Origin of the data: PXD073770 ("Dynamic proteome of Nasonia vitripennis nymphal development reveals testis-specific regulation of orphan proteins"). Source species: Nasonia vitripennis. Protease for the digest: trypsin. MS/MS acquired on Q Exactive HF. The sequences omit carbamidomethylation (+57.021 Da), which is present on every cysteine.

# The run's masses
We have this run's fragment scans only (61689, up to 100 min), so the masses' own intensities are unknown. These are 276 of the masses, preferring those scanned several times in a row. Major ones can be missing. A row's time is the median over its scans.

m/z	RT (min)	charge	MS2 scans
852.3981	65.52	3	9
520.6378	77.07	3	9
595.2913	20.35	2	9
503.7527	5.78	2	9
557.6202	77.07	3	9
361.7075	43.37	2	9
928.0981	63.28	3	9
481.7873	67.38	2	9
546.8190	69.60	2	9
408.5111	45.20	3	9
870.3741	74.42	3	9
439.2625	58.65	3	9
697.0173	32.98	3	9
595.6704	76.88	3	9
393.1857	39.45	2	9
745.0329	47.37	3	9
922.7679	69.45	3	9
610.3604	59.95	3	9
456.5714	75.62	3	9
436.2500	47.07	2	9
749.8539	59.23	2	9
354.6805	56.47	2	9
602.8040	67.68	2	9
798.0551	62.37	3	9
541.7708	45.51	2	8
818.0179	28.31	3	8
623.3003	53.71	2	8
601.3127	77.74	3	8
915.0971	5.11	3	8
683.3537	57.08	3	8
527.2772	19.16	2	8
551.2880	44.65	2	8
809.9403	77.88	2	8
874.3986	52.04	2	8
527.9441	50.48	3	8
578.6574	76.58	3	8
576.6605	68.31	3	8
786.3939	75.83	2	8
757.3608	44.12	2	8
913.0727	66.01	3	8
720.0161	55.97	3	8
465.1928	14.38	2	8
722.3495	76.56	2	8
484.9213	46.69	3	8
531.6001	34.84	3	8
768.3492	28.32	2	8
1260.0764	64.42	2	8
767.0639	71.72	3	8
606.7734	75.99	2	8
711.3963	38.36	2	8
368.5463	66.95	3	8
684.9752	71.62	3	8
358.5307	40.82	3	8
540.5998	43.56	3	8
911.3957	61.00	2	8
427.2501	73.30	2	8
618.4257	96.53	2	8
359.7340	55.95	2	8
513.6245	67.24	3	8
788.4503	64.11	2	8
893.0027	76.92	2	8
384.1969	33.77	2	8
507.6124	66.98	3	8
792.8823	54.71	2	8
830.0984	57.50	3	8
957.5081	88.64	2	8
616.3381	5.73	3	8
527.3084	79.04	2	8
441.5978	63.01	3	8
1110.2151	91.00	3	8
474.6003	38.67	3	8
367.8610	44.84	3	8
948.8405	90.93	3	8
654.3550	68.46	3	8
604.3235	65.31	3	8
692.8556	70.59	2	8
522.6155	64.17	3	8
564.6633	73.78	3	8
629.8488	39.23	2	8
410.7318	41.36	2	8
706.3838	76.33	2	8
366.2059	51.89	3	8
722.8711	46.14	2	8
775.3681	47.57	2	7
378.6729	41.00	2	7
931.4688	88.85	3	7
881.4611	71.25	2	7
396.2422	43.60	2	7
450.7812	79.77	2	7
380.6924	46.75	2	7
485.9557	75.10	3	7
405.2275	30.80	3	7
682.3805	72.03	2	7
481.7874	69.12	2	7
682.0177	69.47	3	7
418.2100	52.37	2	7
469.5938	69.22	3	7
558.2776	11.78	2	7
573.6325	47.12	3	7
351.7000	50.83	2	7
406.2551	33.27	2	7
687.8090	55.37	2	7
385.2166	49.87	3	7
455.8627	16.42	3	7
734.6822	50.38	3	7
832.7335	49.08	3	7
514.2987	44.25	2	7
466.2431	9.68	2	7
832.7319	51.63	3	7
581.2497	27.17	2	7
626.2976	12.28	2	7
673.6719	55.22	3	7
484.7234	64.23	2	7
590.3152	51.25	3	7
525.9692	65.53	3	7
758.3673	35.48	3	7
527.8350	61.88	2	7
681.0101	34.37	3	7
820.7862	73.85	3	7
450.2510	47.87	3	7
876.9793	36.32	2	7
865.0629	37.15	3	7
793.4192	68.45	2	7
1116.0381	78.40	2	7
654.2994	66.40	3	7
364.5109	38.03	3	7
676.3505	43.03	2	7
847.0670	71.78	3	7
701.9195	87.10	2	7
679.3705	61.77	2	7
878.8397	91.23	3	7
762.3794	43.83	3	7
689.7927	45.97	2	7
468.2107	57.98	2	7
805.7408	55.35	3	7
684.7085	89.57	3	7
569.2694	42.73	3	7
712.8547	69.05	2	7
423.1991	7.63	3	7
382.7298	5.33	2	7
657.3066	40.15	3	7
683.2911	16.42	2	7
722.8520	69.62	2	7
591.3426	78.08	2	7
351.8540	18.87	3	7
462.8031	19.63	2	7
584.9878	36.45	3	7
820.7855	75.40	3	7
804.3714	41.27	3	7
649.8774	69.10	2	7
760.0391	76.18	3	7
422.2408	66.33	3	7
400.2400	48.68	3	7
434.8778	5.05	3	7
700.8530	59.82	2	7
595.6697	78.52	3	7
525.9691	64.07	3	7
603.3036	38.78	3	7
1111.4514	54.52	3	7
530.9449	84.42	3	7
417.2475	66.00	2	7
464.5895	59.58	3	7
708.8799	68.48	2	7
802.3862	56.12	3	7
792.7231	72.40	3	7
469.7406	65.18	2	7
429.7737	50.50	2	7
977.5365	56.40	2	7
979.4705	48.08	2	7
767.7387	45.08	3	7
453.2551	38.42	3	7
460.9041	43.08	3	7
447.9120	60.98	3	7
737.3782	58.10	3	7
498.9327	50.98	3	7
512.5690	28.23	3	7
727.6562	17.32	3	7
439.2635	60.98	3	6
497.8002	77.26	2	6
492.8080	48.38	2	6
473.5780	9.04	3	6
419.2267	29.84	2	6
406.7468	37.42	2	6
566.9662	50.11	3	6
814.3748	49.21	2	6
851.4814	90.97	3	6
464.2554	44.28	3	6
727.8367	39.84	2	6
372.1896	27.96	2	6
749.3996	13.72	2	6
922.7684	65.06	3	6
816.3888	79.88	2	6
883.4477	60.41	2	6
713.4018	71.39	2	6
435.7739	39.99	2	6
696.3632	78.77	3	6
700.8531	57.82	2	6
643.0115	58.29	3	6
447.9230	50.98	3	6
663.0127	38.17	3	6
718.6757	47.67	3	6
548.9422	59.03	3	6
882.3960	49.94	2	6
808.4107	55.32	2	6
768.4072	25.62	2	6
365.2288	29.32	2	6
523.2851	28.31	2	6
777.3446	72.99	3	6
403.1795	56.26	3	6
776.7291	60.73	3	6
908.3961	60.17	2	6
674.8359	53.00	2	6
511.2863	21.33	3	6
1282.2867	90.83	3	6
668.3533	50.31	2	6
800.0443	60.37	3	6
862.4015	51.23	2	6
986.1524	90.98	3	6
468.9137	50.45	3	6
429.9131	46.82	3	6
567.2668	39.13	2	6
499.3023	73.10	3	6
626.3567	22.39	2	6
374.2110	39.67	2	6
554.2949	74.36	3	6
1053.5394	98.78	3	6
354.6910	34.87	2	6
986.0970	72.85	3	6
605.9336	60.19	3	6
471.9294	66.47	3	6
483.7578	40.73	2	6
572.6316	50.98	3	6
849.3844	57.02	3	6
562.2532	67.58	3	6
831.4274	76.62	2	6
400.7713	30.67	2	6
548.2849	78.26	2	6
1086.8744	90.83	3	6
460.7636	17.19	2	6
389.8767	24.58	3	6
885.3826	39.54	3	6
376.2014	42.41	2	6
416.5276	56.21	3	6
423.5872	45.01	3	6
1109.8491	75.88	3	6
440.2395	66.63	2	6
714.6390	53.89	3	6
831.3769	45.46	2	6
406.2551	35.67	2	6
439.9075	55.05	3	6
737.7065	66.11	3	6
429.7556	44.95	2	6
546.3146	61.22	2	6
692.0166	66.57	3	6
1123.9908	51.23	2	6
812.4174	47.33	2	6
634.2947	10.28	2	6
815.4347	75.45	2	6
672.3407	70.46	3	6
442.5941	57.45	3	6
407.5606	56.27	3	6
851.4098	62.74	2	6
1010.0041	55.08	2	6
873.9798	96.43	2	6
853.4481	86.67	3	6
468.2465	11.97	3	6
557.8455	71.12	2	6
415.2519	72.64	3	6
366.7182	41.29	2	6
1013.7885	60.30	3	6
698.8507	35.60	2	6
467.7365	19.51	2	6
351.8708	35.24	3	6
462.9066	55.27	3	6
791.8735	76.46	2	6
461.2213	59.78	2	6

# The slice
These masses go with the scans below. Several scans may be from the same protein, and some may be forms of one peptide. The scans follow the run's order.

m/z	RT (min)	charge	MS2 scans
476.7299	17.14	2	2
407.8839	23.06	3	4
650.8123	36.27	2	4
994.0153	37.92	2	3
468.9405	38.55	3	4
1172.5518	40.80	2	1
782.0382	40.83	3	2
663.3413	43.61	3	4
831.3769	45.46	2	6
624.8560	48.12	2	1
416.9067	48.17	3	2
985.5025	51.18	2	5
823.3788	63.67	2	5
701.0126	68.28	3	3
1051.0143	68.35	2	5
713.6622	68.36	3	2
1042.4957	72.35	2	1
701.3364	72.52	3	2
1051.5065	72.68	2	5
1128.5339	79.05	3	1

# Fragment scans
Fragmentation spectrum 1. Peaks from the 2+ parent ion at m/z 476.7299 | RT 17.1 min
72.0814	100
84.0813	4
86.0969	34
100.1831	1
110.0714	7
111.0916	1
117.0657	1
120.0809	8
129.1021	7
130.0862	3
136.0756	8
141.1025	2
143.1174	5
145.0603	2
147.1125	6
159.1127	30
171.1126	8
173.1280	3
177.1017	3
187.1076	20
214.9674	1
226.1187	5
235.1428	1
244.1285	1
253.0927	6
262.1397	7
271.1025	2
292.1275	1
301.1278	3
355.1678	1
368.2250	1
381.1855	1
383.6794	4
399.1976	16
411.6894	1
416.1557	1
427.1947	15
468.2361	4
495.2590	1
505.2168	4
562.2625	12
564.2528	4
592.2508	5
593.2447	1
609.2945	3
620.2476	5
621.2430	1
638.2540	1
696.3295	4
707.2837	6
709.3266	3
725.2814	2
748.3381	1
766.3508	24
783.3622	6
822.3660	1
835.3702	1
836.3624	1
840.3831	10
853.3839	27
Top candidate: VSGFYHDK
Match confidence: confident
Ion assignments:
ion	m/z
imm. V	72.0814
a(2)	159.1127
y(7)	853.3839
y(6)	766.3508
b(2)	187.1076
y(3)	399.1976
y(7) 2+	427.1947
y(4)	562.2625
imm. F	120.0809
imm. Y	136.0756
y(1)-H2O	129.1021
y(2)	262.1397
imm. H	110.0714
y(1)	147.1125
internal HD	253.0927
b(3)-H2O	226.1187
y(6) 2+	383.6794
imm. K-NH3	84.0813
internal GFYH	505.2168
y(1)-NH3	130.0862
internal YH	301.1278
y(5)	709.3266
internal SG	145.0603
y(7)-H2O	835.3702
internal YHD	416.1557
internal SGF	292.1275
b(3)	244.1285
y(3)-H2O	381.1855
y(6)-H2O	748.3381
y(7)-NH3	836.3624
internal SG-CO	117.0657
y(5) 2+	355.1678
Probable co-eluting peptide: LGSSNSNFK, 2+, precursor 477.24. Ions: b(2) 171.1126, y(4) 495.2590, y(5) 609.2945, y(6) 696.3295, y(7) 783.3622, y(8) 840.3831

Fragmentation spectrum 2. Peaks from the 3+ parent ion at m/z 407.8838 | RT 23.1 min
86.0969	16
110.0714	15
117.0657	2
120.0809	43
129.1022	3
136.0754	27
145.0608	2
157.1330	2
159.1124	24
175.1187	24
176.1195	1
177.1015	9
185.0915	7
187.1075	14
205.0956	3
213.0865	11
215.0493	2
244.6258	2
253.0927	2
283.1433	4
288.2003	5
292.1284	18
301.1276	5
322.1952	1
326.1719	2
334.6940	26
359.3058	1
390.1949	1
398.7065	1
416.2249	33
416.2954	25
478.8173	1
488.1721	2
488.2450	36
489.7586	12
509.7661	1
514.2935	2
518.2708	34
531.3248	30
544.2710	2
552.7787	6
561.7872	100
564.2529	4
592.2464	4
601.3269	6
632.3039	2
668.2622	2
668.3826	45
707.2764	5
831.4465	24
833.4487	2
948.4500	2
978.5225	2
Compared with scan 1, the neutral mass is about 269.18 Da heavier. Recurring here: scan 1's b(2). Moved by the same mass: that scan's y(1) to 416.2954 (y(3) here), y(2) to 531.3248 (y(4) here), y(3) to 668.3826 (y(5) here), y(4) to 831.4465 (y(6) here), y(5) to 978.5225 (y(7) here).
Top candidate: VSGFYHDKLR
Match confidence: confident
Ion assignments:
ion	m/z
y(9) 2+	561.7872
y(5)	668.3826
imm. F	120.0809
y(8) 2+	518.2708
y(6) 2+	416.2249
y(4)	531.3248
imm. Y	136.0754
y(5) 2+	334.6940
y(3)	416.2954
y(6)	831.4465
a(2)	159.1124
y(1)	175.1187
internal SGF	292.1284
imm. L/I	86.0969
imm. H	110.0714
b(2)	187.1075
y(7) 2+	489.7586
internal GF-CO	177.1015
y(9)-H2O 2+	552.7787
internal YH	301.1276
y(2)	288.2003
internal GF	205.0956
internal HD	253.0927
y(4)-NH3	514.2935
internal SG-CO	117.0657
internal SG	145.0608
y(7)	978.5225

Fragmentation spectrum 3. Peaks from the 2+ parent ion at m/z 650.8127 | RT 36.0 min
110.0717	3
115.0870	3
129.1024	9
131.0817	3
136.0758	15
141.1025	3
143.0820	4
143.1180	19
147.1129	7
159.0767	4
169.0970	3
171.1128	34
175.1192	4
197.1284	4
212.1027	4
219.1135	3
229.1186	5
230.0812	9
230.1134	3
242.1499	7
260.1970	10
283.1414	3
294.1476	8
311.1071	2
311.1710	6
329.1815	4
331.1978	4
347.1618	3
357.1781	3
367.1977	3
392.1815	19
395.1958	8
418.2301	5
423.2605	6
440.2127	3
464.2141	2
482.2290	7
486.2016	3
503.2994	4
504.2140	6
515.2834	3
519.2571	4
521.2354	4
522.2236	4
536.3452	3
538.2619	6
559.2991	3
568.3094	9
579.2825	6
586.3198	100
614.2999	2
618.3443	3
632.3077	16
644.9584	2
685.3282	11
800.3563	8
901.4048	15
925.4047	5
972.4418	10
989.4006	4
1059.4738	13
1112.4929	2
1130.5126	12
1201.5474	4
Top candidate: VAASATDFGNGYK
Match confidence: confident
Ion assignments:
ion	m/z
b(2)	171.1128
a(2)	143.1180
y(8)	901.4048
imm. Y	136.0758
y(10)	1059.4738
y(11)	1130.5126
y(6)	685.3282
y(9)	972.4418
y(1)-H2O	129.1024
y(7)	800.3563
b(3)	242.1499
y(1)	147.1129
y(5)	538.2619
b(4)-H2O	311.1710
y(12)	1201.5474
y(5)-NH3	521.2354
internal AAS-H2O	212.1027
b(4)	329.1815
y(3)	367.1977
internal AAS	230.1134
y(4)-NH3	464.2141
y(11)-H2O	1112.4929

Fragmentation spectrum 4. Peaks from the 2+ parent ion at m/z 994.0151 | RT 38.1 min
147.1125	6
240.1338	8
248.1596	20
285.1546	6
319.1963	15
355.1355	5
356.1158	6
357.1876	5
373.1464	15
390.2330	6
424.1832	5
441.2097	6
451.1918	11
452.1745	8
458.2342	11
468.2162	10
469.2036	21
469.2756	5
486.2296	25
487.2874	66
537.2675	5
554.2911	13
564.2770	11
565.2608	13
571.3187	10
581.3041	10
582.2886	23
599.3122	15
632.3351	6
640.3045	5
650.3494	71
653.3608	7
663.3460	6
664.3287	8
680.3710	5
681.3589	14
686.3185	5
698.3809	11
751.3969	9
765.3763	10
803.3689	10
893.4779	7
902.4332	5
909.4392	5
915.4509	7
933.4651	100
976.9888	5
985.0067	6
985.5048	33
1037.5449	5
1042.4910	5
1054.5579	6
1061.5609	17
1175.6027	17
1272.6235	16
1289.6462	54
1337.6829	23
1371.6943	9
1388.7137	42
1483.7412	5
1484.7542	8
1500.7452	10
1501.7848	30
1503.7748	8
Top candidate: SNGNLLVNNKPADYPAATK
Match confidence: confident
Ion assignments:
ion	m/z
y(9)	933.4651
y(6)	650.3494
y(5)	487.2874
y(12)	1289.6462
y(13)	1388.7137
p-NH3 2+	985.5048
y(14)	1501.7848
b(5)	486.2296
b(6)-NH3	582.2886
b(13)	1337.6829
b(5)-NH3	469.2036
y(2)	248.1596
y(11)	1175.6027
y(10)	1061.5609
y(12)-NH3	1272.6235
b(6)	599.3122
y(3)	319.1963
b(4)	373.1464
b(7)-NH3	681.3589
b(7)	698.3809
y(9)-H2O 2+	458.2342
b(6)-H2O	581.3041
b(5)-H2O	468.2162
y(7)	765.3763
a(6)	571.3187
b(14)	1500.7452
y(14) 2+	751.3969
y(13)-NH3	1371.6943
internal PAA	240.1338
y(17) 2+	893.4779
y(9)-H2O	915.4509
b(4)-NH3	356.1158
y(1)	147.1125
y(4)	390.2330
y(6)-H2O	632.3351
p-H2O 2+	985.0067
internal GNL	285.1546
b(10)	1054.5579
internal NNK	357.1876
b(9)-NH3	909.4392
b(10)-NH3	1037.5449
b(7)-H2O	680.3710
y(5)-H2O	469.2756
b(4)-H2O	355.1355

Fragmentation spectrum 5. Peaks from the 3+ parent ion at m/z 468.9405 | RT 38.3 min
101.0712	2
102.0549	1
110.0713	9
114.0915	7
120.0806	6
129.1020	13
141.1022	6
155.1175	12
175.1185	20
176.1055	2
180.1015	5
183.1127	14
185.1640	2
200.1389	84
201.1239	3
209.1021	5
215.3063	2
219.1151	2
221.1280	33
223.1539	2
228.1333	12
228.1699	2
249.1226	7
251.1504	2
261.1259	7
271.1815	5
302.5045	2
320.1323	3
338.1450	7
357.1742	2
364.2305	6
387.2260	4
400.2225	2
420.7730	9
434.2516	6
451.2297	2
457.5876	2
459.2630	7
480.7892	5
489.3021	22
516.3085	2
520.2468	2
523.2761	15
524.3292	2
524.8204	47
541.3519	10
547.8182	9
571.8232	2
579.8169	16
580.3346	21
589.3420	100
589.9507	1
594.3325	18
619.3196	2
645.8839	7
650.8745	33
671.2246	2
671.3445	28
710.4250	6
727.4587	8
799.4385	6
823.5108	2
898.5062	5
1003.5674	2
Top candidate: NIEAHLSVPLRR
Match confidence: confident
Ion assignments:
ion	m/z
y(10) 2+	589.3420
a(2)	200.1389
y(9) 2+	524.8204
y(8) 2+	489.3021
y(10)-H2O 2+	580.3346
y(1)	175.1185
internal LS-H2O	183.1127
b(2)	228.1333
y(4)	541.3519
y(7) 2+	420.7730
imm. H	110.0713
y(6)	727.4587
y(11) 2+	645.8839
internal EAH	338.1450
y(6)-NH3	710.4250
y(6) 2+	364.2305
y(4) 2+	271.1815
internal AH	209.1021
y(8)-NH3 2+	480.7892
internal LS	201.1239
internal EAH-H2O	320.1323
y(7)-NH3	823.5108
y(4)-NH3	524.3292
y(9)-NH3 2+	516.3085
b(3)	357.1742
internal IEAH	451.2297
internal HL-CO	223.1539
internal HL	251.1504
imm. E	102.0549
Probable co-eluting peptide: TFIM(ox)VKPDGVQR, 3+, precursor 469.59. Ions: b(2) 249.1226, y(4) 459.2630, y(6) 671.3445, y(7) 799.4385, y(8) 898.5062

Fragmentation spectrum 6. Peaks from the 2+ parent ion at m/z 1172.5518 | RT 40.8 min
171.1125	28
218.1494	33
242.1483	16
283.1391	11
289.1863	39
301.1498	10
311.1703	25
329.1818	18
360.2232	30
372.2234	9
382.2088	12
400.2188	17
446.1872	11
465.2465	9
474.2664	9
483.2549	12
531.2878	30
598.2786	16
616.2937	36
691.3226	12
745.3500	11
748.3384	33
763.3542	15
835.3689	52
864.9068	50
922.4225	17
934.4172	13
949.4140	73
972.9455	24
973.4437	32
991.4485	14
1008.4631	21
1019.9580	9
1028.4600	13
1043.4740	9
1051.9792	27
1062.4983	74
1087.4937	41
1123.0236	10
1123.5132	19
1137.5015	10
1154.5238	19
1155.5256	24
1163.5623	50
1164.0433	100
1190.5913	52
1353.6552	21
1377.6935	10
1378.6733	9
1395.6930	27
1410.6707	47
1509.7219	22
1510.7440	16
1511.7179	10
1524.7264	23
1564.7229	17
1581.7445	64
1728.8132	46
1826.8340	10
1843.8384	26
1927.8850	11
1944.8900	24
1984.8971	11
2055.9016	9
Compared with scan 3, this peptide measures about 1043.48 Da heavier. Recurring here: scan 3's b(2), b(3) and b(4). Shifted by that mass: that scan's y(1) to 1190.5913 (y(12) here), y(3) to 1410.6707 (y(14) here), y(5) to 1581.7445 (y(16) here), y(6) to 1728.8132 (y(17) here), y(7) to 1843.8384 (y(18) here).
Top candidate: VAASATDFGNGYKLNSGCGNAAAK
Match confidence: confident
Ion assignments:
ion	m/z
p-NH3 2+	1164.0433
y(11)	1062.4983
y(10)	949.4140
y(16)	1581.7445
y(9)	835.3689
y(12)	1190.5913
y(17) 2+	864.9068
y(14)	1410.6707
y(17)	1728.8132
y(22) 2+	1087.4937
y(3)	289.1863
b(7)	616.2937
y(2)	218.1494
y(8)	748.3384
b(11)-H2O	973.4437
y(6)	531.2878
y(4)	360.2232
b(2)	171.1125
y(21) 2+	1051.9792
b(14)	1395.6930
y(18)	1843.8384
b(4)-H2O	311.1703
y(19)	1944.8900
y(19) 2+	972.9455
y(15)	1524.7264
b(15)	1509.7219
y(20) 2+	1008.4631
y(13)	1353.6552
b(4)	329.1818
y(18) 2+	922.4225
b(5)	400.2188
y(16)-NH3	1564.7229
b(3)	242.1483
b(7)-H2O	598.2786
b(8)	763.3542
b(11)	991.4485
b(10)	934.4172
b(21) 2+	1028.4600
y(7)	691.3226
b(6)-H2O	483.2549
b(5)-H2O	382.2088
b(20)	1984.8971
b(8)-H2O	745.3500
y(23) 2+	1123.0236
internal AASA	301.1498
b(14)-NH3	1378.6733
y(21)-NH3 2+	1043.4740
y(5)	474.2664
b(21)-NH3 2+	1019.9580
a(5)	372.2234
b(21)	2055.9016

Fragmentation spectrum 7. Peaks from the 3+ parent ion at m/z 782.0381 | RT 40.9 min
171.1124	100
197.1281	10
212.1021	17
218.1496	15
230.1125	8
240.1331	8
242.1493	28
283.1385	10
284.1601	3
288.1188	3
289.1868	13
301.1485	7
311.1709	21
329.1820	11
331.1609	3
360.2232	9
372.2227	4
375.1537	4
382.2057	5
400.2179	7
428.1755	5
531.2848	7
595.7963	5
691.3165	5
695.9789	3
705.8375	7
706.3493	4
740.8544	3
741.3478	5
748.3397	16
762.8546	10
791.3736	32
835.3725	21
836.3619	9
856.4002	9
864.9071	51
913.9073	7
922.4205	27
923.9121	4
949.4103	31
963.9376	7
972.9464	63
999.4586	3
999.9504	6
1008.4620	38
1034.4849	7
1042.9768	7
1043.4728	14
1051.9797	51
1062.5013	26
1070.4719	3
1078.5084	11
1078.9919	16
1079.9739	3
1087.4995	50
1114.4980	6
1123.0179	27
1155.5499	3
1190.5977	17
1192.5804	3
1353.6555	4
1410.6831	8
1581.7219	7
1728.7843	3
The same neutral mass as scan 6, at another charge and at about the same time. The peaks in common include that scan's y(14), y(17) 2+, y(18) 2+, y(19) 2+, y(20) 2+, y(21) 2+, y(22) 2+ and y(23) 2+.
Top candidate: VAASATDFGNGYKLNSGCGNAAAK
Match confidence: confident
Ion assignments:
ion	m/z
b(2)	171.1124
y(19) 2+	972.9464
y(21) 2+	1051.9797
y(17) 2+	864.9071
y(22) 2+	1087.4995
y(20) 2+	1008.4620
y(16) 2+	791.3736
y(10)	949.4103
b(3)	242.1493
y(18) 2+	922.4205
y(23) 2+	1123.0179
y(11)	1062.5013
y(9)	835.3725
b(4)-H2O	311.1709
y(12)	1190.5977
internal AAS-H2O	212.1021
y(8)	748.3397
y(22)-NH3 2+	1078.9919
y(2)	218.1496
y(21)-NH3 2+	1043.4728
y(3)	289.1868
b(4)	329.1820
y(15) 2+	762.8546
y(4)	360.2232
y(17)-NH3 2+	856.4002
y(14)	1410.6831
internal AAS	230.1125
y(14) 2+	705.8375
y(6)	531.2848
internal AASA	301.1485
y(18)-NH3 2+	913.9073
y(21)-H2O 2+	1042.9768
b(5)	400.2179
y(19)-H2O 2+	963.9376
y(20)-NH3 2+	999.9504
y(23)-NH3 2+	1114.4980
y(7)	691.3165
y(12) 2+	595.7963
b(5)-H2O	382.2057
a(5)	372.2227
y(13)	1353.6555
y(20)-H2O 2+	999.4586
internal ATD	288.1188
internal ASAT	331.1609

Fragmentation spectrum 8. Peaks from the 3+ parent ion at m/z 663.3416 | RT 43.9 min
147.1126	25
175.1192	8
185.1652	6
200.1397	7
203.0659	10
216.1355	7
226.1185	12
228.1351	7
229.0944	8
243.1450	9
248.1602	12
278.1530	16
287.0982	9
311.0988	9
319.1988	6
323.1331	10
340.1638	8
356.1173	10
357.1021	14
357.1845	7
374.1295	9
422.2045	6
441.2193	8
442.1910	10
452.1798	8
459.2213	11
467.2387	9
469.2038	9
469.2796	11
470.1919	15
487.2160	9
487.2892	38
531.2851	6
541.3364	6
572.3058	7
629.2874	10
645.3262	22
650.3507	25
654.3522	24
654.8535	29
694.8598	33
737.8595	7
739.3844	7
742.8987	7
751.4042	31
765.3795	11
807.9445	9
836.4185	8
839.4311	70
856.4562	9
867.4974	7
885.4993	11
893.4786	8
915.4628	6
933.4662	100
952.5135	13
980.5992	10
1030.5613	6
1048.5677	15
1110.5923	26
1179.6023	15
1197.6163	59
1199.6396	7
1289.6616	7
Against scan 4, the neutral mass is about 0.99 Da heavier. The peaks in common include scan 4's y(3), y(5), y(6), y(7), y(9), y(12), y(14) 2+ and y(17) 2+. Moved by the same mass: scan 4's b(4) to 374.1295, b(5) to 487.2160.
Top candidate: SN(deam)GNLLVNNKPADYPAATK
Match confidence: confident
Ion assignments:
ion	m/z
y(9)	933.4662
y(5)	487.2892
y(13) 2+	694.8598
y(14) 2+	751.4042
y(1)	147.1126
y(6)	650.3507
y(12) 2+	645.3262
b(5)-NH3	470.1919
b(4)-NH3	357.1021
y(2)	248.1602
y(7)	765.3795
y(5)-H2O	469.2796
a(5)	459.2213
b(2)	203.0659
b(4)-H2O	356.1173
internal NK	243.1450
b(5)-H2O	469.2038
internal N(deam)GN	287.0982
y(15) 2+	807.9445
b(4)	374.1295
y(9) 2+	467.2387
b(5)	487.2160
y(16)-NH3 2+	856.4562
y(8)	836.4185
y(17) 2+	893.4786
internal NN	229.0944
internal NL-CO	200.1397
y(12)	1289.6616
internal NL	228.1351
y(14)-NH3 2+	742.8987
y(3)	319.1988
y(10) 2+	531.2851
y(9)-H2O	915.4628

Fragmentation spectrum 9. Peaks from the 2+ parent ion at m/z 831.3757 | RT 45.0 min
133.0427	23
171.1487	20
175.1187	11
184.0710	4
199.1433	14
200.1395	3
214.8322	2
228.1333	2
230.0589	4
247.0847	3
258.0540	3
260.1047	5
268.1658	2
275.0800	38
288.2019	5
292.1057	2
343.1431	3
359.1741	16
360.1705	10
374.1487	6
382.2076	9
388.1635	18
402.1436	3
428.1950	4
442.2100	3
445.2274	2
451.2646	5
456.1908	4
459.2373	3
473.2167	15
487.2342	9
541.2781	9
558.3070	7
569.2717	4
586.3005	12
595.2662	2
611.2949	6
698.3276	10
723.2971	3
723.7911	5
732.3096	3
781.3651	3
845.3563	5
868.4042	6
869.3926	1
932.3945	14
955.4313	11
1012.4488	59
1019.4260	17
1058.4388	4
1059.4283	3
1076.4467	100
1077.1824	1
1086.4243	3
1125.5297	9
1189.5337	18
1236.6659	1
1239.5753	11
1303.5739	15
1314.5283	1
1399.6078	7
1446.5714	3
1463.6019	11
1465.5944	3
Top candidate: VVCNIGSSM(ox)SCYLR
Match confidence: confident
Ion assignments:
ion	m/z
y(9)	1076.4467
y(9)-CH4SO	1012.4488
internal CN	275.0800
imm. C(cam)	133.0427
a(2)	171.1487
internal CNI	388.1635
y(10)	1189.5337
y(8)	1019.4260
b(3)	359.1741
b(4)	473.2167
y(11)	1303.5739
b(2)	199.1433
y(7)	932.3945
b(5)	586.3005
y(11)-CH4SO	1239.5753
y(1)	175.1187
y(8)-CH4SO	955.4313
y(12)	1463.6019
y(5)	698.3276
internal VCNI	487.2342
y(10)-CH4SO	1125.5297
y(12)-CH4SO	1399.6078
a(5)	558.3070
y(4)	611.2949
internal VCN	374.1487
y(2)	288.2019
y(6)	845.3563
y(3)	451.2646
y(12)-NH3 2+	723.7911
internal VC	260.1047
b(4)-NH3	456.1908
y(9)-H2O	1058.4388
b(5)-NH3	569.2717
y(12)-H2O 2+	723.2971
internal NI-CO	200.1395
y(9)-NH3	1059.4283
y(6)-CH4SO	781.3651
internal CN-CO	247.0847
y(12)-NH3	1446.5714
y(12) 2+	732.3096
y(10) 2+	595.2662
internal NI	228.1333

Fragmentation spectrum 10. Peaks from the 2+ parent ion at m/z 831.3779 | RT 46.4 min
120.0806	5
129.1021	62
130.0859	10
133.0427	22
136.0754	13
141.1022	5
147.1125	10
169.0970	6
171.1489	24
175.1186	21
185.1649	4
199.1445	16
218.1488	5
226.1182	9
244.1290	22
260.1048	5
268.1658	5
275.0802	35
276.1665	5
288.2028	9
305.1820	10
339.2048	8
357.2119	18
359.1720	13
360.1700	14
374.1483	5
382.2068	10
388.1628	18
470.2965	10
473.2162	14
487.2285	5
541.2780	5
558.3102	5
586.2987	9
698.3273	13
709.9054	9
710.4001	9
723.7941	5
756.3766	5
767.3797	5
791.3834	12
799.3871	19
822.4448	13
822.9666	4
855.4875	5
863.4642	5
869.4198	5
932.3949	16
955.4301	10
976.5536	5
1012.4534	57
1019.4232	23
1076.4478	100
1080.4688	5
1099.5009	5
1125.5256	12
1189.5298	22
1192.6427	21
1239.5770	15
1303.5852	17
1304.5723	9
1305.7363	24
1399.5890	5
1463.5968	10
The same precursor as scan 9. Shared peaks include that scan's y(2), y(5), y(7), y(8), y(9), y(10), y(11) and y(12).
Top candidate: VVCNIGSSM(ox)SCYLR
Match confidence: confident
Ion assignments:
ion	m/z
y(9)	1076.4478
y(9)-CH4SO	1012.4534
a(2)	171.1489
y(8)	1019.4232
y(10)	1189.5298
imm. C(cam)	133.0427
y(1)	175.1186
internal CNI	388.1628
y(11)	1303.5852
b(2)	199.1445
y(7)	932.3949
y(11)-CH4SO	1239.5770
b(4)	473.2162
imm. Y	136.0754
b(3)	359.1720
y(5)	698.3273
y(10)-CH4SO	1125.5256
y(12)	1463.5968
y(8)-CH4SO	955.4301
y(2)	288.2028
b(5)	586.2987
y(12)-NH3 2+	723.7941
internal VCN	374.1483
internal VCNI	487.2285

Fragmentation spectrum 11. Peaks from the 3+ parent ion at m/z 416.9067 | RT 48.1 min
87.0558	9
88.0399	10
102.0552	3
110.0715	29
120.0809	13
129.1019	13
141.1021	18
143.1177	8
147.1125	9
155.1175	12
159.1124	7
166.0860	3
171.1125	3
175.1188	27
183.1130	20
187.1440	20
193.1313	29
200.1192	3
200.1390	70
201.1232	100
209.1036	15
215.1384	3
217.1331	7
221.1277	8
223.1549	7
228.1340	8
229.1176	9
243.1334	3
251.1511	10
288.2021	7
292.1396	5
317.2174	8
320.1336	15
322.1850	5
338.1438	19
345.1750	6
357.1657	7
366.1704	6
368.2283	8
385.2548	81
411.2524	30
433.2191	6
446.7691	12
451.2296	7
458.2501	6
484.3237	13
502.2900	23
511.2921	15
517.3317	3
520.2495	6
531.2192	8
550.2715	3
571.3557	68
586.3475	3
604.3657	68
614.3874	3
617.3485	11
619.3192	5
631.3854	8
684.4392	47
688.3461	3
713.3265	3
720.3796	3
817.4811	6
Compared with scan 5, this peptide measures about 156.10 Da lighter. The peaks in common include scan 5's b(2) and y(1). Shifted by that mass, divided by the ion's charge: that scan's y(4) to 385.2548 (y(3) here), y(4) 2+ to 193.1313 (y(3) 2+ here), y(6) to 571.3557 (y(5) here), y(8) 2+ to 411.2524 (y(7) 2+ here), y(9) 2+ to 446.7691 (y(8) 2+ here).
Top candidate: NIEAHLSVPLR
Match confidence: confident
Ion assignments:
ion	m/z
internal LS	201.1232
y(3)	385.2548
a(2)	200.1390
y(5)	571.3557
y(6)	684.4392
y(7) 2+	411.2524
y(3) 2+	193.1313
imm. H	110.0715
y(1)	175.1188
y(9)-H2O 2+	502.2900
internal LS-H2O	183.1130
internal EAH	338.1438
internal AH	209.1036
y(9) 2+	511.2921
internal EAH-H2O	320.1336
y(4)	484.3237
y(8) 2+	446.7691
internal HL	251.1511
a(1)	87.0558
y(3)-NH3	368.2283
b(2)	228.1340
y(2)	288.2021
internal IEAH	451.2296
internal HL-CO	223.1549
internal AHL	322.1850
internal IE	243.1334
internal IE-CO	215.1384
imm. E	102.0552

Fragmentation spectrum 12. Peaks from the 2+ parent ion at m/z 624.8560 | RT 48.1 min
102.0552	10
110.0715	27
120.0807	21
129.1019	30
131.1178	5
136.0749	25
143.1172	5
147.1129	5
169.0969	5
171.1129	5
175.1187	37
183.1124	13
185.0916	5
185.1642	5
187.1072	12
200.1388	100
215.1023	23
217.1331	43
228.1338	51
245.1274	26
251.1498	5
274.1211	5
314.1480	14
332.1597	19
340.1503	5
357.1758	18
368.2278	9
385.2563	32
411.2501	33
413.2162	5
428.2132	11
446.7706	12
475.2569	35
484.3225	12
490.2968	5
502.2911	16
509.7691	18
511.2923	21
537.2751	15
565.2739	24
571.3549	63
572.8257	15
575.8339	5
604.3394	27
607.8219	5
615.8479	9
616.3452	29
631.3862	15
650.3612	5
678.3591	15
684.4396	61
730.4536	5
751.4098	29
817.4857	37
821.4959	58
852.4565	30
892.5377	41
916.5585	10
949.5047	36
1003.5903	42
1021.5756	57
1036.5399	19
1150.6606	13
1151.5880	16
Same neutral mass as scan 11, in a different charge state and at about the same time. The peaks in common include scan 11's y(1), y(3), y(4), y(5), y(6), y(7) 2+, y(8) 2+ and y(9) 2+.
Top candidate: NIEAHLSVPLR
Match confidence: confident
Ion assignments:
ion	m/z
a(2)	200.1388
y(5)	571.3549
y(6)	684.4396
y(7)	821.4959
y(9)	1021.5756
b(2)	228.1338
y(8)	892.5377
y(1)	175.1187
y(7) 2+	411.2501
y(3)	385.2563
p-NH3 2+	616.3452
imm. H	110.0715
b(5)	565.2739
y(9) 2+	511.2923
b(3)	357.1758
y(9)-H2O 2+	502.2911
a(5)	537.2751
b(6)	678.3591
y(8) 2+	446.7706
y(4)	484.3225
internal SV	187.1072
b(4)	428.2132
imm. E	102.0552
y(3)-NH3	368.2278
p-H2O 2+	615.8479
internal HL	251.1498
internal SV-H2O	169.0969
b(3)-NH3	340.1503
a(6)	650.3612
Probable co-eluting peptide: VDSPTFNTTLR, 2+, precursor 625.82. Ions: b(2) 215.1023, y(4) 490.2968, y(5) 604.3394, y(6) 751.4098, y(7) 852.4565, y(8) 949.5047, y(9) 1036.5399

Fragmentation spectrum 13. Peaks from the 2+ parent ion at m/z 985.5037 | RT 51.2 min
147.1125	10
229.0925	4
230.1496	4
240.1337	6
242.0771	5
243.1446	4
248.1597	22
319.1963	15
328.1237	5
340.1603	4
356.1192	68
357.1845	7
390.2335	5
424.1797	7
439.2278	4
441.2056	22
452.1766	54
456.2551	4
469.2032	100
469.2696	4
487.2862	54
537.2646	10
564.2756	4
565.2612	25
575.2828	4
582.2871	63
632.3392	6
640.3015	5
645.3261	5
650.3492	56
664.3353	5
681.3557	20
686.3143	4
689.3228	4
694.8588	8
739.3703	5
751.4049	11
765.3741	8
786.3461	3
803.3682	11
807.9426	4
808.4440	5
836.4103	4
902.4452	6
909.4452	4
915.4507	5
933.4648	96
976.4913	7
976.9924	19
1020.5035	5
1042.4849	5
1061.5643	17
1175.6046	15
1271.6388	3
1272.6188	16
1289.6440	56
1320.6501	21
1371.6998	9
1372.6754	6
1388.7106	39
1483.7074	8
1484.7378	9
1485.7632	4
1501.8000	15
Compared with scan 4, this peptide measures about 17.02 Da lighter. Shared peaks include that scan's y(7), y(9), y(10), y(11), y(12), y(13), y(14) and y(14) 2+. Moved by the same mass: scan 4's b(4) to 356.1192, b(5) to 469.2032, b(6) to 582.2871, b(7) to 681.3557, b(13) to 1320.6501.
Top candidate: SN(-nh3)GNLLVNNKPADYPAATK
Match confidence: possible
Not ruled out: SNGN(-nh3)LLVNNKPADYPAATK (unlikely)
Ion assignments (top candidate):
ion	m/z
b(5)	469.2032
y(9)	933.4648
b(4)	356.1192
b(6)	582.2871
y(12)	1289.6440
y(6)	650.3492
y(5)	487.2862
b(5)-NH3	452.1766
y(13)	1388.7106
b(6)-NH3	565.2612
y(2)	248.1597
a(5)	441.2056
b(13)	1320.6501
b(7)	681.3557
p-NH3 2+	976.9924
y(10)	1061.5643
y(12)-NH3	1272.6188
y(3)	319.1963
y(14)	1501.8000
y(11)	1175.6046
y(14) 2+	751.4049
y(1)	147.1125
y(13) 2+	694.8588
y(7)	765.3741
b(14)	1483.7074
p-H2O 2+	976.4913
internal NNK	357.1845
y(6)-H2O	632.3392
internal PAA	240.1337
y(12) 2+	645.3261
b(3)	242.0771
y(9)-H2O	915.4507
b(10)-NH3	1020.5035
a(4)	328.1237
y(4)	390.2335
y(15) 2+ isotope	808.4440
internal VNNK	456.2551
internal NK	243.1446
b(6)-H2O	564.2756
internal NN	229.0925
y(15) 2+	807.9426
y(2)-H2O	230.1496
b(9)	909.4452
y(8)	836.4103
y(12)-H2O	1271.6388

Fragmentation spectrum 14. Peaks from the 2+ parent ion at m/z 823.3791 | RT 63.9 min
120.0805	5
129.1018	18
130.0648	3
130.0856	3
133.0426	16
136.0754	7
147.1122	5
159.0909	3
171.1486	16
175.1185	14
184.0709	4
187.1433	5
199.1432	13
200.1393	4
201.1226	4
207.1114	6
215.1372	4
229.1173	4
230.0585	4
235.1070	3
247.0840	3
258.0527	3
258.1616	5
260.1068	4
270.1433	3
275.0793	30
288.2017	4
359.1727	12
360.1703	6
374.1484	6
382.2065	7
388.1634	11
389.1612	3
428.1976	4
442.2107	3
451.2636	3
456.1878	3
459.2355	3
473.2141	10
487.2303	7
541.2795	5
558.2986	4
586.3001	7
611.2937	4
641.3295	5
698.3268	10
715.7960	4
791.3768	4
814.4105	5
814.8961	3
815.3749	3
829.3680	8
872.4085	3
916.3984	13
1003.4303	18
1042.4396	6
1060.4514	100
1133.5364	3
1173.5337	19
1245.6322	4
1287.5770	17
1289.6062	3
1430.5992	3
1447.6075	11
Compared with scan 9, the neutral mass is about 15.99 Da lighter. Recurring here: scan 9's b(3), b(4), b(5), y(1), y(2), y(3), y(4) and y(5). Shifted by that mass: that scan's y(6) to 829.3680, y(7) to 916.3984, y(8) to 1003.4303, y(9) to 1060.4514, y(10) to 1173.5337.
Top candidate: VVCNIGSSMSCYLR
Match confidence: confident
Ion assignments:
ion	m/z
y(9)	1060.4514
internal CN	275.0793
y(10)	1173.5337
y(8)	1003.4303
y(11)	1287.5770
a(2)	171.1486
imm. C(cam)	133.0426
y(1)	175.1185
y(7)	916.3984
b(2)	199.1432
b(3)	359.1727
internal CNI	388.1634
y(12)	1447.6075
y(5)	698.3268
b(4)	473.2141
y(6)	829.3680
imm. Y	136.0754
b(5)	586.3001
internal VCNI	487.2303
internal VCN	374.1484
y(9)-H2O	1042.4396
internal VC	260.1068
y(4)	611.2937
y(2)	288.2017
y(12)-NH3 2+	715.7960
internal CN-CO	247.0840
b(4)-NH3	456.1878
y(3)	451.2636

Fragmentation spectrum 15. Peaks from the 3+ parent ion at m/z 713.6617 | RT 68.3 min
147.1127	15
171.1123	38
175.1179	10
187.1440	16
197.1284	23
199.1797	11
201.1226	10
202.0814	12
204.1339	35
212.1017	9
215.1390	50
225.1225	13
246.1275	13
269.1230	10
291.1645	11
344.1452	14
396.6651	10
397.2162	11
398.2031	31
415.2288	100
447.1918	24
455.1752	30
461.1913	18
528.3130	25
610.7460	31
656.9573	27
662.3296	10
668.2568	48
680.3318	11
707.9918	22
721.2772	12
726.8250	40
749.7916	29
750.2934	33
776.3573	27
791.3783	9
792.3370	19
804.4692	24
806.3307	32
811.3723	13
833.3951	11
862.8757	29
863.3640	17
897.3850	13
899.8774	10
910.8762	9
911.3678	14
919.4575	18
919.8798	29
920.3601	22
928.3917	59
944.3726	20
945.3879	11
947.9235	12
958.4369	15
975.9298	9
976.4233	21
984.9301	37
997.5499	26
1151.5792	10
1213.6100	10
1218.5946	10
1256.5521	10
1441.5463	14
Top candidate: GLLGNANNEPSDDYILPNGK plus a calcium ion in place of two protons (+37.947 Da), site not determined
Match confidence: possible
Ion assignments:
ion	m/z
y(4)	415.2288
y(17) 2+	928.3917
b(2)	171.1123
y(18) 2+	984.9301
y(2)	204.1339
y(4)-NH3	398.2031
y(17)-NH3 2+	919.8798
y(18) 3+	656.9573
y(5)	528.3130
y(18)-NH3 2+	976.4233
y(1)	147.1127
y(4)-H2O	397.2162
internal PNG	269.1230
y(16) 2+	899.8774
y(11)	1218.5946
y(18)-H2O 2+	975.9298

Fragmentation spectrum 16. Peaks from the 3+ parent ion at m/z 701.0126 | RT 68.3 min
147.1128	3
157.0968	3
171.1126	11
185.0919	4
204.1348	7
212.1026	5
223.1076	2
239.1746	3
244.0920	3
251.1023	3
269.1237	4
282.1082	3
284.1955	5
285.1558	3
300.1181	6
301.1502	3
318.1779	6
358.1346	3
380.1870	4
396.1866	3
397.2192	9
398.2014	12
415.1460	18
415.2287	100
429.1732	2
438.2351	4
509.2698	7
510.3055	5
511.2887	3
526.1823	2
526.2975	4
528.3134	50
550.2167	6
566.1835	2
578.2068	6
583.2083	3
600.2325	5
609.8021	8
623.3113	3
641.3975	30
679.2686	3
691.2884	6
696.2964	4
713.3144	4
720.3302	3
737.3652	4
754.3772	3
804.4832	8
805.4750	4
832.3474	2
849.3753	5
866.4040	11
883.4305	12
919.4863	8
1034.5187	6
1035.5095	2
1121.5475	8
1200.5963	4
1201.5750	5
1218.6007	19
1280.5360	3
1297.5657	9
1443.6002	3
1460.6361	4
Top candidate: GLLGNANNEPSDDYILPNGK
Match confidence: confident
Ion assignments:
ion	m/z
y(4)	415.2287
y(5)	528.3134
y(6)	641.3975
y(11)	1218.6007
internal PSDD	415.1460
y(4)-NH3	398.2014
b(9)	883.4305
b(9)-NH3	866.4040
b(2)	171.1126
y(4)-H2O	397.2192
b(13)	1297.5657
y(11) 2+	609.8021
y(10)	1121.5475
y(8)	919.4863
y(2)	204.1348
b(6)-NH3	509.2698
y(3)	318.1779
y(9)	1034.5187
internal PSD	300.1181
internal PSDDY	578.2068
internal PSDDYI	691.2884
internal PN	212.1026
b(3)	284.1955
y(11)-NH3	1201.5750
b(14)	1460.6361
b(8)-NH3	737.3652
b(5)-NH3	438.2351
y(11)-H2O	1200.5963
b(6)	526.2975
internal PNG	269.1237
internal PS	185.0919
y(5)-NH3	511.2887
y(1)	147.1128
b(8)	754.3772
internal NNE	358.1346
b(14)-NH3	1443.6002
b(7)-NH3	623.3113
internal LGN	285.1558
b(13)-NH3	1280.5360
internal PSD-H2O	282.1082
y(3)-NH3	301.1502
internal NE	244.0920
internal PS-CO	157.0968
internal ANNE	429.1732

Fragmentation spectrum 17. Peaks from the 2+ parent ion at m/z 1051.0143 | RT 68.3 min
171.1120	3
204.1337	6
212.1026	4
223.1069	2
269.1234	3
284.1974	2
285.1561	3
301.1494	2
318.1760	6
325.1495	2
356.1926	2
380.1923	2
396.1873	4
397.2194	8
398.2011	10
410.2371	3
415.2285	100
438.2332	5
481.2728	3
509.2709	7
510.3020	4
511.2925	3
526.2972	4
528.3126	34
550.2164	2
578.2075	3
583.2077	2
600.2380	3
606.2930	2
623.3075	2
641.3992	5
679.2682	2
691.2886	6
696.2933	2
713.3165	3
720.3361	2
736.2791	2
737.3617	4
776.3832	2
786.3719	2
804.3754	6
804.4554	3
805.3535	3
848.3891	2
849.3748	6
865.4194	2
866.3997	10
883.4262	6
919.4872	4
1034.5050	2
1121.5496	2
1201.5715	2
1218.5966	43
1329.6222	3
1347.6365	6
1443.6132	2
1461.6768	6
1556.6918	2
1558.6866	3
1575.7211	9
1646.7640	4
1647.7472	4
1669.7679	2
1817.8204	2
Same neutral mass as scan 16, at another charge and at about the same time. Recurring here: that scan's y(3), y(4), y(5), y(6), y(8), y(9), y(10) and y(11).
Top candidate: GLLGNANNEPSDDYILPNGK
Match confidence: confident
Ion assignments:
ion	m/z
y(4)	415.2285
y(11)	1218.5966
y(5)	528.3126
b(9)-NH3	866.3997
y(4)-NH3	398.2011
y(14)	1575.7211
y(4)-H2O	397.2194
b(6)-NH3	509.2709
internal PSDDYI	691.2886
y(3)	318.1760
y(2)	204.1337
y(12)	1347.6365
y(13)	1461.6768
b(9)	883.4262
b(5)-NH3	438.2332
y(6)	641.3992
internal PN	212.1026
b(6)	526.2972
y(15)	1646.7640
y(8)	919.4872
b(8)-NH3	737.3617
internal LGN	285.1561
b(2)	171.1120
y(7)	804.4554
y(12)-H2O	1329.6222
internal PNG	269.1234
y(14)-NH3	1558.6866
y(5)-NH3	511.2925
internal PSDDY	578.2075
b(7)-NH3	623.3075
b(16)-NH3	1669.7679
y(11)-NH3	1201.5715
internal LGNA	356.1926
y(17)	1817.8204
y(3)-NH3	301.1494
b(3)	284.1974
b(15)-NH3	1556.6918
y(10)	1121.5496
b(9)-H2O	865.4194
y(9)	1034.5050
b(14)-NH3	1443.6132

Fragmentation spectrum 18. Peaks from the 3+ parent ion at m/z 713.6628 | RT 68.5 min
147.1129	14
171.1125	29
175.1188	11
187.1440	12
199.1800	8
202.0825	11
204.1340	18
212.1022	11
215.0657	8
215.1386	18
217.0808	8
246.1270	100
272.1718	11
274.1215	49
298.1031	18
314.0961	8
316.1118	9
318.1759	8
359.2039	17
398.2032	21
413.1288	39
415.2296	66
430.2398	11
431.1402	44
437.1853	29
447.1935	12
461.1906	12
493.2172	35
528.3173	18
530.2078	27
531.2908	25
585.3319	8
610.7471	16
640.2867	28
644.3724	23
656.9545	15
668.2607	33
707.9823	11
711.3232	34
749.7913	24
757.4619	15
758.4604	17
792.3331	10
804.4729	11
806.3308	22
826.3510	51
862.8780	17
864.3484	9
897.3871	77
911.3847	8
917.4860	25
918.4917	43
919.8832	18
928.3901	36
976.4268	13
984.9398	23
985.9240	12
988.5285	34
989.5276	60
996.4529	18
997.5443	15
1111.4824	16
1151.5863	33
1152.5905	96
Top candidate: unidentified

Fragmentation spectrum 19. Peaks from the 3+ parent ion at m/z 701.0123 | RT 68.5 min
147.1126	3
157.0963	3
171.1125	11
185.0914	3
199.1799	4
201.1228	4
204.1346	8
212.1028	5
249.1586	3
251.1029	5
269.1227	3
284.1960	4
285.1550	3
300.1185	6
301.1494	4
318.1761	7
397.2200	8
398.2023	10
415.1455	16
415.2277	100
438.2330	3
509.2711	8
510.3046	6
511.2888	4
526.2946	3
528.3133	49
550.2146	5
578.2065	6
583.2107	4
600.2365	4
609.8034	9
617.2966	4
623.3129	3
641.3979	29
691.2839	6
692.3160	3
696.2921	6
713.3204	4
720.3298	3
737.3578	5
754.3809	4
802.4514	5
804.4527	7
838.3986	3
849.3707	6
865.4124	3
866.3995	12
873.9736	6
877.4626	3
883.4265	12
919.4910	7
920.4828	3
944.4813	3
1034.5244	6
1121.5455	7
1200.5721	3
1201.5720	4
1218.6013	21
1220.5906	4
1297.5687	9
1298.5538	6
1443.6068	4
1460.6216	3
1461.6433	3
Same precursor as scan 16 and at about the same time. The peaks in common include scan 16's y(4), y(5), y(6), y(8), y(9), y(10), y(11) and y(11) 2+.
Top candidate: GLLGNANNEPSDDYILPNGK
Match confidence: confident
Ion assignments:
ion	m/z
y(4)	415.2277
y(5)	528.3133
y(6)	641.3979
y(11)	1218.6013
internal PSDD	415.1455
b(9)	883.4265
b(9)-NH3	866.3995
b(2)	171.1125
y(4)-NH3	398.2023
b(13)	1297.5687
y(11) 2+	609.8034
y(4)-H2O	397.2200
y(2)	204.1346
b(6)-NH3	509.2711
y(10)	1121.5455
y(3)	318.1761
y(7)	804.4527
y(8)	919.4910
internal PSDDY	578.2065
internal PSD	300.1185
y(9)	1034.5244
internal PN	212.1028
b(8)-NH3	737.3578
y(3)-NH3	301.1494
b(8)	754.3809
y(11)-NH3	1201.5720
b(14)-NH3	1443.6068
b(3)	284.1960
y(5)-NH3	511.2888
b(14)	1460.6216
b(9)-H2O	865.4124
internal PNG	269.1227
internal PS	185.0914
y(1)	147.1126
b(6)	526.2946
y(11)-H2O	1200.5721
internal LGN	285.1550
b(5)-NH3	438.2330
b(7)-NH3	623.3129
internal PS-CO	157.0963

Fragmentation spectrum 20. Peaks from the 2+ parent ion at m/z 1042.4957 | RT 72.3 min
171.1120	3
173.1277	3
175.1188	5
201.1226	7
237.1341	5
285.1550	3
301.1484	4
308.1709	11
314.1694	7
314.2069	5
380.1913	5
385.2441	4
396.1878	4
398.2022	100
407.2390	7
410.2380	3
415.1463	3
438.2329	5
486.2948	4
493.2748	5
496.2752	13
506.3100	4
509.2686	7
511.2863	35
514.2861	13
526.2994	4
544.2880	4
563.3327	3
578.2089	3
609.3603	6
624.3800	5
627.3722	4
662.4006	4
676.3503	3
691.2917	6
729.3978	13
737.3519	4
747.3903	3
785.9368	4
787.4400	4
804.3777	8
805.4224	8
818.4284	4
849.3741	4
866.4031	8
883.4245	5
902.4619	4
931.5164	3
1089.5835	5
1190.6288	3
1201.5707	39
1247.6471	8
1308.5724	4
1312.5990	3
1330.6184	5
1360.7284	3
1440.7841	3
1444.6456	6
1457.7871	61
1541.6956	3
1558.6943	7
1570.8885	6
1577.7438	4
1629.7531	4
Compared with scan 17, this peptide measures about 17.04 Da lighter. Recurring here: scan 17's b(2), b(6) and b(9). Shifted by that mass: that scan's y(4) to 398.2022, y(5) to 511.2863, y(8) to 902.4619, y(11) to 1201.5707, y(12) to 1330.6184.
Top candidate: GLLGNANNEPSDDYILPN(-nh3)GK
Match confidence: likely
Ion assignments:
ion	m/z
y(4)	398.2022
y(11)	1201.5707
y(5)	511.2863
b(9)-NH3	866.4031
y(14)	1558.6943
b(6)-NH3	509.2686
y(13)	1444.6456
internal PSDDYI	691.2917
y(4)-H2O	380.1913
y(12)	1330.6184
b(9)	883.4245
y(6)	624.3800
b(5)-NH3	438.2329
y(7)	787.4400
b(6)	526.2994
y(15)	1629.7531
y(3)	301.1484
y(8)	902.4619
b(8)-NH3	737.3519
internal LGN	285.1550
internal PSDDY	578.2089
y(12)-H2O	1312.5990
b(2)	171.1120
internal PSDD	415.1463
y(14)-NH3	1541.6956

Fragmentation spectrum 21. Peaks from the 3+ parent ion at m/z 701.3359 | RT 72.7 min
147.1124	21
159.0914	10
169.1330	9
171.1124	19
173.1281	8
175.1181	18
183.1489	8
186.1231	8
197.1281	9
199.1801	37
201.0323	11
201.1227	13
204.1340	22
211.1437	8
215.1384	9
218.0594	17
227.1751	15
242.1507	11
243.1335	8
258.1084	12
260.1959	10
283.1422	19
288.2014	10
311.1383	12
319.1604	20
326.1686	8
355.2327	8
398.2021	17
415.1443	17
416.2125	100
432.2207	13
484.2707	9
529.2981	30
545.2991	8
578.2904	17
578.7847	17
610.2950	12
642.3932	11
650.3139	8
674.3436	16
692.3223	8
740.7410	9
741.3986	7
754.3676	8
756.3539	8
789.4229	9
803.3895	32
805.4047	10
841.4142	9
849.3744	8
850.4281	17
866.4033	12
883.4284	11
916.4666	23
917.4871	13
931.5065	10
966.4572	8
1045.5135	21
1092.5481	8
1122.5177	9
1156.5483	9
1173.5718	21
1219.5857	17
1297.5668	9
Relative to scan 16, the neutral mass is about 0.97 Da heavier. The peaks in common include scan 16's b(2), b(9), b(13), y(1) and y(2). Moved by the same mass, divided by the ion's charge: scan 16's y(10) to 1122.5177, y(11) to 1219.5857, y(11) 2+ to 610.2950.
Top candidate: GLLGNANNEPSDDYILPN(deam)GK
Match confidence: confident
Ion assignments:
ion	m/z
y(4)	416.2125
y(5)	529.2981
y(2)	204.1340
y(1)	147.1124
y(3)	319.1604
b(2)	171.1124
y(4)-H2O	398.2021
internal PSDD	415.1443
y(11)	1219.5857
y(11) 2+	610.2950
b(9)-NH3	866.4033
b(9)	883.4284
b(13)	1297.5668
y(10)	1122.5177
internal LPN(deam)	326.1686
y(18) 2+	966.4572
y(2)-H2O	186.1231

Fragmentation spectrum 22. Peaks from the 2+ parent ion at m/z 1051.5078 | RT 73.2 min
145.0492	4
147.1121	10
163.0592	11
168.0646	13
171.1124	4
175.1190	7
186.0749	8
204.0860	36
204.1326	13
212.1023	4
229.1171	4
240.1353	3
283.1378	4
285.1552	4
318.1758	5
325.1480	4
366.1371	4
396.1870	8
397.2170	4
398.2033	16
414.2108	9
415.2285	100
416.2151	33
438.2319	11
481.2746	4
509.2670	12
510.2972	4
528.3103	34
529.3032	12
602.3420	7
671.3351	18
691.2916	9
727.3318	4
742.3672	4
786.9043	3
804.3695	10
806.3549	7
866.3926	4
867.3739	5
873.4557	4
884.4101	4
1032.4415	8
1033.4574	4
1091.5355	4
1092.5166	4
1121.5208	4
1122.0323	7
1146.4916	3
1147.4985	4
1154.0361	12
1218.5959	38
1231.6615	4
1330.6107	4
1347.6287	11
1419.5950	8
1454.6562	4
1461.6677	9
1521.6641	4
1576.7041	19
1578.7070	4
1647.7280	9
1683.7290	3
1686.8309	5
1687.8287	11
The same neutral mass as scan 21, in a different charge state. A modification may sit on another residue here, which would move the fragments between the two sites. The peaks in common include that scan's b(2), y(1) and y(2).
Top candidate: GLLGNAN(deam)NEPSDDYILPNGK
Match confidence: probable
Ion assignments:
ion	m/z
y(4)	415.2285
y(11)	1218.5959
y(5)	528.3103
y(14)	1576.7041
y(4)-NH3	398.2033
y(2)	204.1326
b(6)-NH3	509.2670
b(5)-NH3	438.2319
y(12)	1347.6287
y(1)	147.1121
y(13)	1461.6677
y(15)	1647.7280
internal PSDDYI	691.2916
y(3)	318.1758
b(9)-NH3	867.3739
b(9)	884.4101
internal PN	212.1023
b(9)-H2O	866.3926
b(2)	171.1124
internal LGN	285.1552
y(12)-NH3	1330.6107
y(4)-H2O	397.2170

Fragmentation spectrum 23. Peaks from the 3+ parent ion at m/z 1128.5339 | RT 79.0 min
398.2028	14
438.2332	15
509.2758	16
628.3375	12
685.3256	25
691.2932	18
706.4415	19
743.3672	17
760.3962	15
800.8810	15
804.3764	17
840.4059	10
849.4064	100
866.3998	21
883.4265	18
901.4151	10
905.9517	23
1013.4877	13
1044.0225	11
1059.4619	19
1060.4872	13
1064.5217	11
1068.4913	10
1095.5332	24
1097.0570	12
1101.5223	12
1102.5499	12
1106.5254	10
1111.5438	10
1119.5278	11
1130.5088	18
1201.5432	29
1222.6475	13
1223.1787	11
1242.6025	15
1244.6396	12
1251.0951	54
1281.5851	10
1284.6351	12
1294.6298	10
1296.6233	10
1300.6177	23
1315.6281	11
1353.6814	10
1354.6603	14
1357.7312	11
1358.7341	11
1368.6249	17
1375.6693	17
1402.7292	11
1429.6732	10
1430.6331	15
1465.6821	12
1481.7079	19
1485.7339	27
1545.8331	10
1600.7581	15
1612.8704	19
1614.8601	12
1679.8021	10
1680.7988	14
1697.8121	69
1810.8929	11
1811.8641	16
Against scan 21, this peptide measures about 1281.59 Da heavier. Recurring here: that scan's b(9). Shifted by that mass, divided by the ion's charge: scan 21's y(2) to 1485.7339 (y(15) here), y(3) to 1600.7581 (y(16) here), y(4) to 1697.8121 (y(17) here), y(5) to 1810.8929 (y(18) here), y(11) 2+ to 1251.0951 (y(24) 2+ here).
Top candidate: GLLGNANNEPSDDYILPN(deam)GKVAASATDFGNGYK
Match confidence: probable
Ion assignments:
ion	m/z
y(17) 2+	849.4064
y(17)	1697.8121
y(24) 2+	1251.0951
y(12)	1201.5432
y(15)	1485.7339
y(6)	685.3256
y(18) 2+	905.9517
y(13)	1300.6177
b(9)-NH3	866.3998
y(10)	1059.4619
y(11)	1130.5088
internal PSDDYI	691.2932
b(9)	883.4265
y(15) 2+	743.3672
b(6)-NH3	509.2758
y(16)	1600.7581
b(5)-NH3	438.2332
y(16) 2+	800.8810
internal PN(deam)GK	398.2028
y(17)-NH3	1680.7988
y(21) 2+	1101.5223
y(20) 2+	1044.0225
y(18)	1810.8929
y(25) 2+	1315.6281
y(27) 2+	1429.6732
y(8)	901.4151
y(17)-H2O	1679.8021
y(17)-H2O 2+	840.4059

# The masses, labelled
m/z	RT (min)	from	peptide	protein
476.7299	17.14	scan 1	VSGFYHDK	Apolipophorins (A0A7M7G5E8)
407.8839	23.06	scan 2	VSGFYHDKLR	Apolipophorins (A0A7M7G5E8)
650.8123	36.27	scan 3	VAASATDFGNGYK	Apolipophorins (A0A7M7G5E8)
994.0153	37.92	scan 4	SNGNLLVNNKPADYPAATK	Apolipophorins (A0A7M7G5E8)
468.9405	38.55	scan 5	NIEAHLSVPLRR	Apolipophorins (A0A7M7G5E8)
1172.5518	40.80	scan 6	VAASATDFGNGYKLNSGCGNAAAK	Apolipophorins (A0A7M7G5E8)
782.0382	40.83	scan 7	VAASATDFGNGYKLNSGCGNAAAK	Apolipophorins (A0A7M7G5E8)
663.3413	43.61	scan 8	SN(deam)GNLLVNNKPADYPAATK	Apolipophorins (A0A7M7G5E8)
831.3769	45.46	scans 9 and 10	VVCNIGSSM(ox)SCYLR	Apolipophorins (A0A7M7G5E8)
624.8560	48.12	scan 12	NIEAHLSVPLR	Apolipophorins (A0A7M7G5E8)
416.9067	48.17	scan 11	NIEAHLSVPLR	Apolipophorins (A0A7M7G5E8)
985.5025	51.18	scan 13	SN(-nh3)GNLLVNNKPADYPAATK (uncertain)	Apolipophorins (A0A7M7G5E8), if the peptide is right
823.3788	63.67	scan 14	VVCNIGSSMSCYLR	Apolipophorins (A0A7M7G5E8)
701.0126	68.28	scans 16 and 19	GLLGNANNEPSDDYILPNGK	Apolipophorins (A0A7M7G5E8)
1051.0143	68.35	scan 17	GLLGNANNEPSDDYILPNGK	Apolipophorins (A0A7M7G5E8)
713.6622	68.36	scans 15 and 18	GLLGNANNEPSDDYILPNGK and a calcium ion in place of two protons (+37.947 Da), position not fixed by the fragments (only a guess)	Apolipophorins (A0A7M7G5E8), if the peptide is right
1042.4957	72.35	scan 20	GLLGNANNEPSDDYILPN(-nh3)GK (uncertain)	Apolipophorins (A0A7M7G5E8), if the peptide is right
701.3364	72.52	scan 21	GLLGNANNEPSDDYILPN(deam)GK	Apolipophorins (A0A7M7G5E8)
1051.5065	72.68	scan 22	GLLGNAN(deam)NEPSDDYILPNGK	Apolipophorins (A0A7M7G5E8)
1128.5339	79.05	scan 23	GLLGNANNEPSDDYILPN(deam)GKVAASATDFGNGYK	Apolipophorins (A0A7M7G5E8)

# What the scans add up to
- Scans 1, 2, 3, 4, 5, 6, 7, 8, 9, 10, 11, 12, 14, 16, 17, 19, 21, 22 and 23: 10 peptides of Apolipophorins (100120378, A0A7M7G5E8). These scans cover residues 2875-2905 and 2914-2981 of its 3385 residues. Scans 13, 15 and 20 may belong here too.